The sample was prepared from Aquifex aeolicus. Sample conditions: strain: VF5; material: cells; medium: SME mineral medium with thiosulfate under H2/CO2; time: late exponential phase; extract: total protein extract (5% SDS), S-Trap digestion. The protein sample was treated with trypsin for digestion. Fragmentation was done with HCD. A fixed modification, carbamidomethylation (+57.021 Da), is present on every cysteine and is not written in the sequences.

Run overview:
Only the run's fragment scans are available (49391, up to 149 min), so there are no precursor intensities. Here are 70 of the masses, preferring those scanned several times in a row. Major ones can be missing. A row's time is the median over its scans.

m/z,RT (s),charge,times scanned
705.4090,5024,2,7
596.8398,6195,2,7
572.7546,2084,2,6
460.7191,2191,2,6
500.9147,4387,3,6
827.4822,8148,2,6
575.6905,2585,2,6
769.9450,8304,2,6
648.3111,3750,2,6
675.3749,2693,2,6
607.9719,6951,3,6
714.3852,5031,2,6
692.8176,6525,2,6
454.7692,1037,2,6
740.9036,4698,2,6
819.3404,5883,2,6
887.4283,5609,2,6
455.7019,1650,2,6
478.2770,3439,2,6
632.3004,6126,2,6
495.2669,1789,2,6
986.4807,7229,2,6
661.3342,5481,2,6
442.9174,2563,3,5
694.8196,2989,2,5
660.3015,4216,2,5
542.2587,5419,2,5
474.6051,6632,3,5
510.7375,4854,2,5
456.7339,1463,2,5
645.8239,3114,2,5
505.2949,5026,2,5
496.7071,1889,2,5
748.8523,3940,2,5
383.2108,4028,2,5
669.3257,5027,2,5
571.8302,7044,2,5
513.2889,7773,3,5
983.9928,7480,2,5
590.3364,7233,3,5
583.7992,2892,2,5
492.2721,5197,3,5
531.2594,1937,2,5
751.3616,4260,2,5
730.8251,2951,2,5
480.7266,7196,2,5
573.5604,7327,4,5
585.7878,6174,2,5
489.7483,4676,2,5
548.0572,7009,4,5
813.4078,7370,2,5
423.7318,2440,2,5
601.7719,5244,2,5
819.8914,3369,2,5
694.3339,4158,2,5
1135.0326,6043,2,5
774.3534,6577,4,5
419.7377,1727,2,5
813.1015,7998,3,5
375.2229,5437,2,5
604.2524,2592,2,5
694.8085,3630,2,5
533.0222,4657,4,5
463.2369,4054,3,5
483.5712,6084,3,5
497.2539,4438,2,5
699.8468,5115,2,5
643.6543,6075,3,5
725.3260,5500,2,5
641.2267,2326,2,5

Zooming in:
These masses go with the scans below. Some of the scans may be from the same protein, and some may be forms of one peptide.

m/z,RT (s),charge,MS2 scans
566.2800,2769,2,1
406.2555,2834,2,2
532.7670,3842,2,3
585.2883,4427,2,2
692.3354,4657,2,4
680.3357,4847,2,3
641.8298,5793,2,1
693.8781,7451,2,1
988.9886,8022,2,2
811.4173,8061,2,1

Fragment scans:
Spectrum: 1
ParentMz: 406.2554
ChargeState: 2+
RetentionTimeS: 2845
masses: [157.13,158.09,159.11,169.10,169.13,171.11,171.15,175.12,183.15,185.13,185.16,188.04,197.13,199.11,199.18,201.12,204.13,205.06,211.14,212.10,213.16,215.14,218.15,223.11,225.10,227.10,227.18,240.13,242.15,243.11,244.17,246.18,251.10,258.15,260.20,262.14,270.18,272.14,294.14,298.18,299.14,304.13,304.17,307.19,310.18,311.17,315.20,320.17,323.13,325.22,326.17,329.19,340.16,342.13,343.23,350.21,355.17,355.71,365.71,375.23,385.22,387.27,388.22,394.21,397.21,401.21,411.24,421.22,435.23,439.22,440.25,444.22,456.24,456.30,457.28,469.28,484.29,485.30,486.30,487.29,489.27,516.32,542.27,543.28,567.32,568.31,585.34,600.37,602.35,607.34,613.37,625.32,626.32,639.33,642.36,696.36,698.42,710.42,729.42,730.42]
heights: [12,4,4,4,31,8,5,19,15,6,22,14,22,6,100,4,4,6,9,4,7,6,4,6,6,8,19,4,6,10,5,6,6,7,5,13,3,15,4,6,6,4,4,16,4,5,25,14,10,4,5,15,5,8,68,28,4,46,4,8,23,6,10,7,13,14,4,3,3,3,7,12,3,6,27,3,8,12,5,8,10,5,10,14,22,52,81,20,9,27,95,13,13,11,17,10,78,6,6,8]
Assigned peaks: a2 = 199.18 | y5 = 585.34 | y6 = 698.42 | y3 = 343.23 | y5-NH3 = 568.31 | y4 = 457.28 | b2 = 227.18 | y4-NH3 = 440.25 | y2 = 246.18 | int. NPV = 311.17 | int. QNP = 340.16 | y3-H2O = 325.22 | b4 = 469.28
Proposed peptide: LLQNPVK
Conf.: 99%

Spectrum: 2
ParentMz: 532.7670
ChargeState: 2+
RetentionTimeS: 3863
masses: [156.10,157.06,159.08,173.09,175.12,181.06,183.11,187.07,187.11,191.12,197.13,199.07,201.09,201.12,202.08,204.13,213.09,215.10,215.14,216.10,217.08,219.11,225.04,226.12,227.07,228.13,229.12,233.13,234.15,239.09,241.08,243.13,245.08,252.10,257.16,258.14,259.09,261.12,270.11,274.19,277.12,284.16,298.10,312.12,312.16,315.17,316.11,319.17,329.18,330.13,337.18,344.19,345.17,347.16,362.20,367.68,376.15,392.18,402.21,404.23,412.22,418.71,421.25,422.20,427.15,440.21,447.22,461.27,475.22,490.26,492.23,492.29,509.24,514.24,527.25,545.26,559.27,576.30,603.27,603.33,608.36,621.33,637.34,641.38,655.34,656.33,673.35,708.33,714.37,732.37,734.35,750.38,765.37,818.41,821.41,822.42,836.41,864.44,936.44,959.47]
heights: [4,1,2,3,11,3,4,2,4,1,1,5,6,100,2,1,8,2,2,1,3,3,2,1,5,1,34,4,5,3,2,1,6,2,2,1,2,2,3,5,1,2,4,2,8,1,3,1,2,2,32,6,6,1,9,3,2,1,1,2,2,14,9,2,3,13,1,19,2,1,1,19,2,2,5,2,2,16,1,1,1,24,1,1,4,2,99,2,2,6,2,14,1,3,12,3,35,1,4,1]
Assigned peaks: a2 = 201.12 | y6 = 673.35 | y7 = 836.41 | b2 = 229.12 | y6^2 = 337.18 | y4 = 461.27 | y5 = 576.30 | y7^2 = 418.71 | int. PDVQ = 440.21 | y3 = 362.20 | int. PD = 213.09 | int. PDV = 312.16 | y3-NH3 = 345.17 | y3-H2O = 344.19 | y2 = 234.15 | int. PDVQS = 527.25 | y6-H2O = 655.34 | int. DV-CO = 187.11 | int. YP-CO = 233.13 | y7-H2O = 818.41 | int. YP = 261.12 | int. YPDV = 475.22 | int. YPD = 376.15 | int. DV = 215.10 | y5-NH3 = 559.27 | int. VQS = 315.17 | b3 = 392.18 | int. VQ = 228.13 | int. QS = 216.10
Proposed peptide: DIYPDVQSK
Conf.: 99%

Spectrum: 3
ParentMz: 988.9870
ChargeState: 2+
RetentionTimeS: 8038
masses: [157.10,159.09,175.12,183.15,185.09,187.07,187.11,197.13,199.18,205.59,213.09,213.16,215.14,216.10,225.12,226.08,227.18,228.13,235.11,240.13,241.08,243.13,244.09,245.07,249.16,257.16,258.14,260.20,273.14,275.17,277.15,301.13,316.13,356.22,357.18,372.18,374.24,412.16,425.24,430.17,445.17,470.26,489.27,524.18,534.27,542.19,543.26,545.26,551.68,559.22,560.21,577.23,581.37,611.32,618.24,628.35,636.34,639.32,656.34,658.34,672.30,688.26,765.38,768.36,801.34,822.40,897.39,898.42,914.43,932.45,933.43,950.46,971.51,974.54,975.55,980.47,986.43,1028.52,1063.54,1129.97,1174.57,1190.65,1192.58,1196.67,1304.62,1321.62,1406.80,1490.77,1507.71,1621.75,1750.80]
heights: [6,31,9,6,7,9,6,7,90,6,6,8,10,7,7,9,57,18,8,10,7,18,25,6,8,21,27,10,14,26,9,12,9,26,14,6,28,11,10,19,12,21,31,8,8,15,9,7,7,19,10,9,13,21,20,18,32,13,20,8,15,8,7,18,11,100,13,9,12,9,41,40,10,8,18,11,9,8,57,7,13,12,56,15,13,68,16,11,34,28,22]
Assigned peaks: y7 = 822.40 | a2 = 199.18 | y11 = 1321.62 | y9 = 1063.54 | b2 = 227.18 | y10 = 1192.58 | y8-NH3 = 933.43 | y8 = 950.46 | y12 = 1507.71 | y5 = 636.34 | Imm-W = 159.09 | y4 = 489.27 | y13 = 1621.75 | y3 = 374.24 | y2-NH3 = 258.14 | y2 = 275.17 | b3 = 356.22 | int. EN = 244.09 | y14 = 1750.80 | b4 = 470.26 | y2-H2O = 257.16 | b5 = 656.34 | int. ENWE = 559.22 | int. ENW = 430.17 | int. IE = 243.13 | a5 = 628.35 | b6-NH3 = 768.36 | int. VQ = 228.13 | int. IEN = 357.18 | int. NW-CO = 273.14 | b5-NH3 = 639.32 | b7-NH3 = 897.39 | y10-H2O = 1174.57 | int. WEE = 445.17 | int. NW = 301.13 | b7 = 914.43 | parent-NH3^2 = 980.47 | int. ENW-H2O = 412.16 | int. IE-CO = 215.14 | int. GE = 187.07 | y15^2 = 932.45 | int. EN-H2O = 226.08 | int. WE = 316.13 | int. IENW = 543.26 | int. IE-H2O = 225.12 | y6 = 765.38 | int. EN-CO = 216.10 | int. EEL = 372.18
Proposed peptide: LIENWEELQGEFDVQK
Conf.: 99%

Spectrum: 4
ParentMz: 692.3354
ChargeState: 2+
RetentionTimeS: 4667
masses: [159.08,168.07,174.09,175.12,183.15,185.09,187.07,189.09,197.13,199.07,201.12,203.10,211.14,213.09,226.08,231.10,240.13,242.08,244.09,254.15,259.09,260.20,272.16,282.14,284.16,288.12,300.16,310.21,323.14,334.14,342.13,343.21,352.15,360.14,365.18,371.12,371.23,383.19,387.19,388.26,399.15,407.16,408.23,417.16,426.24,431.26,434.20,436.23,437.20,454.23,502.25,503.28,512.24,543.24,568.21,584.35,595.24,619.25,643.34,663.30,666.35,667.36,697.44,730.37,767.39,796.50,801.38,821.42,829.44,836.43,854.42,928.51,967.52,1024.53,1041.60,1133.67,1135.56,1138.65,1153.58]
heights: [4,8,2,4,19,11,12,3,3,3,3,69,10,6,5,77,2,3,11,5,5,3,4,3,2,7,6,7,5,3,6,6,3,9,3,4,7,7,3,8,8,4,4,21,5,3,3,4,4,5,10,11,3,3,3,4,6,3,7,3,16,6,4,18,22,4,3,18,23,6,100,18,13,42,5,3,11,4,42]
Assigned peaks: y7 = 854.42 | b2 = 231.10 | a2 = 203.10 | y9 = 1024.53 | y10 = 1153.58 | y6 = 767.39 | b4 = 417.16 | y5 = 666.35 | y8 = 967.52 | int. EG = 187.07 | int. DQ = 244.09 | y10-H2O = 1135.56 | y4 = 503.28 | b3 = 360.14 | y3 = 388.26 | b4-H2O = 399.15 | y3-NH3 = 371.23 | int. EGI = 300.16 | b2-H2O = 213.09 | b3-H2O = 342.13 | int. EE = 259.09 | int. YDQ = 407.16 | int. EG-CO = 159.08 | int. EGIS = 387.19 | int. STY = 352.15 | y2 = 260.20 | b5-H2O = 512.24 | int. ST = 189.09 | int. EGI-H2O = 282.14 | int. IS = 201.12
Proposed peptide: TEEGISTYDQLK
Conf.: 99%

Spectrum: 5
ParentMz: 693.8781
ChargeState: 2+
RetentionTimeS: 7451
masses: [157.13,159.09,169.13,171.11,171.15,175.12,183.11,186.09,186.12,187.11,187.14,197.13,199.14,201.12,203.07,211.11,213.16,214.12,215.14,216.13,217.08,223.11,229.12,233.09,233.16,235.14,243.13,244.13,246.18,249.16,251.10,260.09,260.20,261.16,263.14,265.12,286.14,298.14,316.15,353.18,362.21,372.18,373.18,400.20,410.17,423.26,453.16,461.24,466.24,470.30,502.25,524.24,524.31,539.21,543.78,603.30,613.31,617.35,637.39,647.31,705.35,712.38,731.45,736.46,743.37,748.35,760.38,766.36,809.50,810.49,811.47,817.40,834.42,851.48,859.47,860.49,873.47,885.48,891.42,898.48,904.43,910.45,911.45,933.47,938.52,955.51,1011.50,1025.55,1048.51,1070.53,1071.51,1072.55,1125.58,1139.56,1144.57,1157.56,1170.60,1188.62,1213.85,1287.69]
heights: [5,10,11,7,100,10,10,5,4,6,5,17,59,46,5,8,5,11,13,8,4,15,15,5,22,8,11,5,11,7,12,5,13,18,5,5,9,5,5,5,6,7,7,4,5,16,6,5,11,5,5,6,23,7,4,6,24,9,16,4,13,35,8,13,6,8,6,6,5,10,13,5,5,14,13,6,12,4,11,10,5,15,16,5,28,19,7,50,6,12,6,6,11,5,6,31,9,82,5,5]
Assigned peaks: a2 = 171.15 | y10 = 1188.62 | b2 = 199.14 | y9 = 1025.55 | y8 = 938.52 | y4 = 524.31 | y5 = 637.39 | y3 = 423.26 | y7 = 851.48 | y2 = 260.20 | y6 = 736.46 | y10-H2O = 1170.60 | int. YSSD = 453.16 | b3 = 362.21 | y11 = 1287.69
Proposed peptide: VVYSSDVLTYIK
Conf.: 99%

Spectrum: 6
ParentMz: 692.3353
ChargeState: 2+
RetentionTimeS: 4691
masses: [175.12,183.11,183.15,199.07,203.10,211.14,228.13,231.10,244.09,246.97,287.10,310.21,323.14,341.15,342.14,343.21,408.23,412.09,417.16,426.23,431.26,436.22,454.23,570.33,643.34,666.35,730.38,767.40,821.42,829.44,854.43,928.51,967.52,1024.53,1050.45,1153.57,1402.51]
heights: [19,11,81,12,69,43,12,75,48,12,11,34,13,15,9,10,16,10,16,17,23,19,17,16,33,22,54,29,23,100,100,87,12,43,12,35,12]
The same precursor as scan 4 and at about the same time. Shared peaks include that scan's b2, b4, y5, y6, y7, y8, y9 and y10.
Assigned peaks: y7 = 854.43 | b2 = 231.10 | a2 = 203.10 | y9 = 1024.53 | y10 = 1153.57 | y6 = 767.40 | y5 = 666.35 | b4 = 417.16 | y8 = 967.52 | b3-H2O = 342.14
Proposed peptide: TEEGISTYDQLK
Conf.: 99%

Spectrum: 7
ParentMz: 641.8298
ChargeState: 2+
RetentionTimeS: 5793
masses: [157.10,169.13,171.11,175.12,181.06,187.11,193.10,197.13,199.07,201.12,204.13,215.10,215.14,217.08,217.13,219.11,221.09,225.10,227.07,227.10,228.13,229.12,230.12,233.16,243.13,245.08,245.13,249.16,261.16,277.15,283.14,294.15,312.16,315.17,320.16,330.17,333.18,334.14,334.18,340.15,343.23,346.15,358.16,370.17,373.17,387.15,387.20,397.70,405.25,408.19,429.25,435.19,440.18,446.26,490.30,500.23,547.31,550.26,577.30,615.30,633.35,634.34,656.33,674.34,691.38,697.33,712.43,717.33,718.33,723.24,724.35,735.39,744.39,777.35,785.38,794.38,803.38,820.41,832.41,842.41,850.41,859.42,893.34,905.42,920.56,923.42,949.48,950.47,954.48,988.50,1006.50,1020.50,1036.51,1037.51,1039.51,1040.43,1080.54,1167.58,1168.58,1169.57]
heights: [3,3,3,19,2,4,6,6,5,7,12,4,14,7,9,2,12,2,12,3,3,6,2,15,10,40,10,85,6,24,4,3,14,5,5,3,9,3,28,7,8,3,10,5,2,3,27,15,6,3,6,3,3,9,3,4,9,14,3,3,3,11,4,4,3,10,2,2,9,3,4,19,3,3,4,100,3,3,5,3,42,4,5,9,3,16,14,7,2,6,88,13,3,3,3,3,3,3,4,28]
Assigned peaks: y10 = 1006.50 | a2 = 249.16 | y8 = 850.41 | y11 = 1169.57 | b3 = 334.18 | b2 = 277.15 | y7 = 735.39 | int. TL = 215.14 | y9 = 949.48 | y2 = 204.13 | int. YG = 221.09 | y6 = 634.34 | int. LE = 243.13 | y4 = 446.26 | y3 = 333.18 | y5 = 547.31 | int. DT = 217.08 | b9 = 950.47 | int. YG-CO = 193.10 | y10-H2O = 988.50 | int. TL-H2O = 197.13 | y3-H2O = 315.17 | y8-H2O = 832.41 | int. DT-H2O = 199.07 | int. YGV = 320.16 | y2-NH3 = 187.11 | int. VD = 215.10 | int. YGVD = 435.19 | int. GV = 157.10 | int. GVDT = 373.17
Proposed peptide: IYGVDTSTLEGK
Conf.: 99%

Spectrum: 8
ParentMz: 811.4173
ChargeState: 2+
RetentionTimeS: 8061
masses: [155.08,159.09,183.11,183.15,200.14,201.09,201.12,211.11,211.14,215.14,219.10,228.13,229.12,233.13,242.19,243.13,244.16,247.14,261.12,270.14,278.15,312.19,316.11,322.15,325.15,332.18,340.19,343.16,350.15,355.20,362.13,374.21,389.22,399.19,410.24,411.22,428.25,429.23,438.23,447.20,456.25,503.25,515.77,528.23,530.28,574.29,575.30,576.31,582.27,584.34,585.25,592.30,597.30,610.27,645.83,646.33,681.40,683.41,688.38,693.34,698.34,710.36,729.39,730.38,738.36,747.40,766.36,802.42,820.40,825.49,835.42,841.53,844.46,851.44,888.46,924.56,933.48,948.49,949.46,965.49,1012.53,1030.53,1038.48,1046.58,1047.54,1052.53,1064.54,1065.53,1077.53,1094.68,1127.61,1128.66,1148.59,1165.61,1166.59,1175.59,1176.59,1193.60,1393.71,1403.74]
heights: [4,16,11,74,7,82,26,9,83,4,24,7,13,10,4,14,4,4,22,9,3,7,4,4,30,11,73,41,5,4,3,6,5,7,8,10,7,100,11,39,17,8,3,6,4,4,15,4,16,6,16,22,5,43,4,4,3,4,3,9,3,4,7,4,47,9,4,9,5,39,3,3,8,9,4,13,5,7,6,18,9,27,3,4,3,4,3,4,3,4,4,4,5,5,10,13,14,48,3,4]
Assigned peaks: y4 = 429.23 | int. PL = 211.14 | y2-H2O = 201.09 | int. PL-CO = 183.15 | int. PLE = 340.19 | b9 = 1193.60 | int. PYWY = 610.27 | b3 = 343.16 | int. PYW = 447.20 | b3-H2O = 325.15 | b8 = 1030.53 | a2 = 201.12 | y2 = 219.10 | y5 = 592.30 | int. PY = 261.12 | b4 = 456.25 | Imm-W = 159.09 | int. KPYW = 575.30 | b9-H2O iso1 = 1176.59 | int. LE = 243.13 | b9-H2O = 1175.59 | b2 = 229.12 | y3 = 332.18 | b4-H2O = 438.23 | y9 = 1166.59 | y4-H2O = 411.22 | int. PY-CO = 233.13 | b2-H2O = 211.11 | b8-H2O = 1012.53 | int. YPLE = 503.25 | b7 = 844.46 | int. NL-CO = 200.14 | a4 = 428.25 | int. NL = 228.13 | int. YPL = 374.21 | b5 = 584.34 | b9^2 = 597.30 | int. KPY = 389.22 | a9 = 1165.61 | int. YW = 350.15 | int. PYWYPL = 820.40 | b11 = 1403.74 | b10^2 iso1 = 646.33 | b10^2 = 645.83 | int. LE-CO = 215.14 | int. LK = 242.19 | int. YW-CO = 322.15 | y5-H2O = 574.29 | y11 = 1393.71 | y8 = 1038.48 | b6 = 681.40 | b8^2 = 515.77
Proposed peptide: EVNLKPYWYPLEA
Conf.: 99%

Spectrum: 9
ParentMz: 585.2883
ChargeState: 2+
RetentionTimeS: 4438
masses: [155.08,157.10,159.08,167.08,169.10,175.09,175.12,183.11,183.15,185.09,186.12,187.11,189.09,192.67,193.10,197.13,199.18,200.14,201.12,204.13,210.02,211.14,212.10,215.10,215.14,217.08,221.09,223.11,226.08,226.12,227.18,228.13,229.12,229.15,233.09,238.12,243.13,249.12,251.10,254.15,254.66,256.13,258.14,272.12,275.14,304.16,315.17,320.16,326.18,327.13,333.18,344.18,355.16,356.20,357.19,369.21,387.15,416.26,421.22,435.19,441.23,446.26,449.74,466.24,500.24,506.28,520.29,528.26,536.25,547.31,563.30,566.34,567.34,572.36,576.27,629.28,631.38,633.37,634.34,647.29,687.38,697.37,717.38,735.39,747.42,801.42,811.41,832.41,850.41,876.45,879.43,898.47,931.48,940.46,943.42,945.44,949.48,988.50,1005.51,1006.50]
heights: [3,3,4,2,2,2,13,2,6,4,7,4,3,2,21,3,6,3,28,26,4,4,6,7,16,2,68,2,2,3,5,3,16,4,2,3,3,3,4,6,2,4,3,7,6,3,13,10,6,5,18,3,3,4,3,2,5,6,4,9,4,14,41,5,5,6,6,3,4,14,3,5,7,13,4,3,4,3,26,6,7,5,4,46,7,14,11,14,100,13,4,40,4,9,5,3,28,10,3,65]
Against scan 7, the neutral mass is about 113.08 Da lighter. Shared peaks include scan 7's y3, y4, y5, y6, y7, y8, y9 and y10. Shifted by that mass: scan 7's b3 to 221.09 (b2 here).
Assigned peaks: y8 = 850.41 | b2 = 221.09 | y10 = 1006.50 | y7 = 735.39 | y9 = 949.48 | y2 = 204.13 | y6 = 634.34 | a2 = 193.10 | y3 = 333.18 | int. TL = 215.14 | y8-H2O = 832.41 | y4 = 446.26 | y5 = 547.31 | y3-H2O = 315.17 | b3 = 320.16 | y10-H2O = 988.50 | b4 = 435.19 | int. VD = 215.10 | int. GVD = 272.12 | y2-H2O = 186.12 | y9-H2O^2 = 466.24 | y7-H2O = 717.38 | y9-H2O = 931.48 | y2-NH3 = 187.11 | int. GV = 157.10 | int. TS = 189.09 | int. LE = 243.13 | int. TL-H2O = 197.13 | int. TLE = 344.18 | int. DT = 217.08
Proposed peptide: YGVDTSTLEGK
Conf.: 99%

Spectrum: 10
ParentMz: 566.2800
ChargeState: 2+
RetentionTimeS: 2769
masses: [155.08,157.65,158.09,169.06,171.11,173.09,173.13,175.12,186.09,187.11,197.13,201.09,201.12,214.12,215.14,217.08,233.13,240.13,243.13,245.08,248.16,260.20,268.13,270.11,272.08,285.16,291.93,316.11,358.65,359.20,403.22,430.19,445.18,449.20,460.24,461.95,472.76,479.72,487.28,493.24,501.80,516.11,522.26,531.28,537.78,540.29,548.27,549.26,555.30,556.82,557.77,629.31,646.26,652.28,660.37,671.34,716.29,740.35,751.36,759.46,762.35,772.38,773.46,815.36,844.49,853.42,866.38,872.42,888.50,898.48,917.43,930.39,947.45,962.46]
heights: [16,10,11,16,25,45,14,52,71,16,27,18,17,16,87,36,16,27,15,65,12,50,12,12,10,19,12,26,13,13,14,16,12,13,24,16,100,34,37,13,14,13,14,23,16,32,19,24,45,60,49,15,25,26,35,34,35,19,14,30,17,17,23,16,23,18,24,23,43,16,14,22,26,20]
Assigned peaks: none made
Proposed peptide: unknown

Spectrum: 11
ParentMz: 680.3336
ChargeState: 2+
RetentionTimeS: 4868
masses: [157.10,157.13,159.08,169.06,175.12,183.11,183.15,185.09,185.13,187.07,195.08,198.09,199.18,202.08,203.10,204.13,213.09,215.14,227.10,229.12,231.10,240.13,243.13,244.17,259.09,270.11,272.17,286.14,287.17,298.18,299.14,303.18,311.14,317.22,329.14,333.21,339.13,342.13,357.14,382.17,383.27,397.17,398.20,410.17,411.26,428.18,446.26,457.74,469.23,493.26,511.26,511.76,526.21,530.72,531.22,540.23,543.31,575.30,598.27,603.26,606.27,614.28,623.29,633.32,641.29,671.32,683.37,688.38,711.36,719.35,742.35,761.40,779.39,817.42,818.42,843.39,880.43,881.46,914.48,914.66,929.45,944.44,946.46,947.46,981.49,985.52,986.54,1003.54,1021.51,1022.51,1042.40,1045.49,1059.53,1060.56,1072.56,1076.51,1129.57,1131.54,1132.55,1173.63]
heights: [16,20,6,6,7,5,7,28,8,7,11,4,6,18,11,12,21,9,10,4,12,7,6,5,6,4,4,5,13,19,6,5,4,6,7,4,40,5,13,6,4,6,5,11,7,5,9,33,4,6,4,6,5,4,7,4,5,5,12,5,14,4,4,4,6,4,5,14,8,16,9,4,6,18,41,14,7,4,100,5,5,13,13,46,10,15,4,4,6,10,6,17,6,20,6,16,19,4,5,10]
Assigned peaks: y8 = 914.48 | y8^2 = 457.74 | b2-H2O = 213.09 | y11 = 1129.57 | y9 = 985.52 | y6 = 688.38 | b4-H2O = 357.14 | b2 = 231.10 | y2 = 204.13 | int. PELEE = 598.27 | a2 = 203.10 | y4 = 446.26 | int. PELEEL = 711.36 | y10 = 1072.56 | y9^2 = 493.26 | y3 = 317.22 | b5-H2O = 428.18 | y5 = 575.30 | int. PELE = 469.23 | b3-H2O = 270.11
Proposed peptide: ETGSAPELEELGK
Conf.: 99%
Probably co-isolated: SGGLTTTTAEM[+15.9949]FK [z=2] - b3 = 202.08 | y5 = 641.29 | b8 = 719.35 | y6 = 742.35 | y7 = 843.39 | y8 = 944.44 | y9 = 1045.49

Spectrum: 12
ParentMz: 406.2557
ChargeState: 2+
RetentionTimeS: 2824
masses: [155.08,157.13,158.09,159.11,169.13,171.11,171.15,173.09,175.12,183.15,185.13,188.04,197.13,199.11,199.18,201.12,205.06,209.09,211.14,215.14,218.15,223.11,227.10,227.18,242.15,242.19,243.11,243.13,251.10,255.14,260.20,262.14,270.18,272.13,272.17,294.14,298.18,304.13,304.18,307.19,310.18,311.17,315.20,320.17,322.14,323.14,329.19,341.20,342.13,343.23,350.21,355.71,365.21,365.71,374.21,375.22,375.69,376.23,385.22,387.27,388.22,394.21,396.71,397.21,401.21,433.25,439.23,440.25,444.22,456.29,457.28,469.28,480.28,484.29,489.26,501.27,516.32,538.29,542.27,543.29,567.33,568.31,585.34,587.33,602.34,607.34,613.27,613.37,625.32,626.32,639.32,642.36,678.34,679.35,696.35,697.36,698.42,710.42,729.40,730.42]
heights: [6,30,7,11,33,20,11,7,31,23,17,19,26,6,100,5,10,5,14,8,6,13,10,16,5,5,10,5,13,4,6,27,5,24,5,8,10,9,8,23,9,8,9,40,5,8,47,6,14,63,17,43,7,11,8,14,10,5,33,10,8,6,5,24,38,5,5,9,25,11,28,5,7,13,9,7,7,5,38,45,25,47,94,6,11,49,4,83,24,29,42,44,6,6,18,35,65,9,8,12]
The same precursor as scan 1 and at about the same time. The peaks in common include scan 1's b2, b4, y3, y4, y5 and y6.
Assigned peaks: a2 = 199.18 | y5 = 585.34 | y6 = 698.42 | y3 = 343.23 | y5-NH3 = 568.31 | y4 = 457.28 | b2 = 227.18 | y4-NH3 = 440.25 | int. NPV = 311.17 | y6-NH3^2 = 341.20 | b4 = 469.28 | int. QNPV = 439.23
Proposed peptide: LLQNPVK
Conf.: 95%

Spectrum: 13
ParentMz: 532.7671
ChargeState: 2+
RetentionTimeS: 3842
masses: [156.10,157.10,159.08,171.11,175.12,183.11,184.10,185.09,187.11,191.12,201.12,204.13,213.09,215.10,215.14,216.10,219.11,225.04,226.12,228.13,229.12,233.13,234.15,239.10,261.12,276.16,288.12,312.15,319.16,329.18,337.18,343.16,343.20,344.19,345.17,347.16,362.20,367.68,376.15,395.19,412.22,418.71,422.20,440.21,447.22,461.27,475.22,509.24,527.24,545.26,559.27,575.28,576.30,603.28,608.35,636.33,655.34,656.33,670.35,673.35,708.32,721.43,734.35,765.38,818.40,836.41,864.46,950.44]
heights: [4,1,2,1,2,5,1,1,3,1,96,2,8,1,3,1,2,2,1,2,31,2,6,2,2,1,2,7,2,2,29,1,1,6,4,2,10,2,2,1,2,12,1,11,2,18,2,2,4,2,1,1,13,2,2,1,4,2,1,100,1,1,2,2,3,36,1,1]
The same precursor as scan 2 and at about the same time. Shared peaks include that scan's y2, y3, y4, y5, y6, y6^2, y7 and y7^2.
Assigned peaks: y6 = 673.35 | a2 = 201.12 | y7 = 836.41 | b2 = 229.12 | y6^2 = 337.18 | y4 = 461.27 | y5 = 576.30 | y7^2 = 418.71 | int. PDVQ = 440.21 | y3 = 362.20 | int. PD = 213.09 | int. PDV = 312.15 | y3-H2O = 344.19 | y2 = 234.15 | y3-NH3 = 345.17 | int. PDVQS = 527.24 | y6-H2O = 655.34 | int. DV-CO = 187.11 | y7-H2O = 818.40 | int. YPD = 376.15 | int. YP-CO = 233.13 | y6-NH3 = 656.33 | int. YP = 261.12 | int. YPDV = 475.22 | int. VQ = 228.13 | int. DV = 215.10 | int. PD-CO = 185.09 | int. DVQ = 343.16 | int. QS = 216.10 | y5-NH3 = 559.27
Proposed peptide: DIYPDVQSK
Conf.: 99%

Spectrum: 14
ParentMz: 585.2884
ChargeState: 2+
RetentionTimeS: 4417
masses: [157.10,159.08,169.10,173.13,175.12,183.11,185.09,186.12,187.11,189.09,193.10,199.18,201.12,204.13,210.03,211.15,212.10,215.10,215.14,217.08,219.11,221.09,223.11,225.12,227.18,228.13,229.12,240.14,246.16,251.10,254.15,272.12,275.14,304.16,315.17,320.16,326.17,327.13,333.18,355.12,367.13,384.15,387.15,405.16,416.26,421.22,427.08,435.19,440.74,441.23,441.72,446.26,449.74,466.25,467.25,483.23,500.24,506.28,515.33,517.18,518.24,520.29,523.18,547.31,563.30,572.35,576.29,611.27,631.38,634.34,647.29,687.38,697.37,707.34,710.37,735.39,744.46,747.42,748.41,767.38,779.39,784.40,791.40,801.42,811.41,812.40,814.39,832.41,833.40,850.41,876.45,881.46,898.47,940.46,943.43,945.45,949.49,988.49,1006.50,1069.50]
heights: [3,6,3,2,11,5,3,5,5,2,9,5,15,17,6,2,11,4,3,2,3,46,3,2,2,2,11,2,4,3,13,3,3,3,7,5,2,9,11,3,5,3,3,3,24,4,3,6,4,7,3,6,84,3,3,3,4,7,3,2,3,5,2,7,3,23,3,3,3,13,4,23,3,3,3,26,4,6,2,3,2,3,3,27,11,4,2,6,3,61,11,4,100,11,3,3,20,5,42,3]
Same precursor as scan 9 and at about the same time. Shared peaks include scan 9's y3, y4, y5, y6, y7, y8, y9 and y10.
Assigned peaks: y8 = 850.41 | b2 = 221.09 | y10 = 1006.50 | y7 = 735.39 | y9 = 949.49 | y2 = 204.13 | y6 = 634.34 | y3 = 333.18 | a2 = 193.10 | y3-H2O = 315.17 | y5 = 547.31 | b4 = 435.19 | y8-H2O = 832.41 | y4 = 446.26 | y2-H2O = 186.12 | b3 = 320.16 | y10-H2O = 988.49 | y2-NH3 = 187.11 | int. GVD = 272.12 | y9-H2O^2 = 466.25 | parent-H2O^2 = 576.29 | int. DTST = 405.16
Proposed peptide: YGVDTSTLEGK
Conf.: 99%

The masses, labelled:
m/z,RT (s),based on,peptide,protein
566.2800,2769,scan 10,no label,-
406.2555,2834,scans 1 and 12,LLQNPVK,aq_1369
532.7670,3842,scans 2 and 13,DIYPDVQSK,aq_1369
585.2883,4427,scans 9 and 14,YGVDTSTLEGK,aq_1369
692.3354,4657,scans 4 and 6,TEEGISTYDQLK,aq_1369
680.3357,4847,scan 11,ETGSAPELEELGK,aq_1369
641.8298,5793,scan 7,IYGVDTSTLEGK,aq_1369
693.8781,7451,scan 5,VVYSSDVLTYIK,aq_1369
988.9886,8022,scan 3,LIENWEELQGEFDVQK,aq_1369
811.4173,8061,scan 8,EVNLKPYWYPLEA,aq_1369

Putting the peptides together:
- Scans 1, 2, 3, 4, 5, 6, 7, 8, 9, 11, 12, 13 and 14: 9 peptides of Uncharacterized protein aq_1369 (aq_1369, O67381). These scans cover residues 63-78, 148-159, 174-194, 205-229, 236-242 and 248-260 of its 260 residues.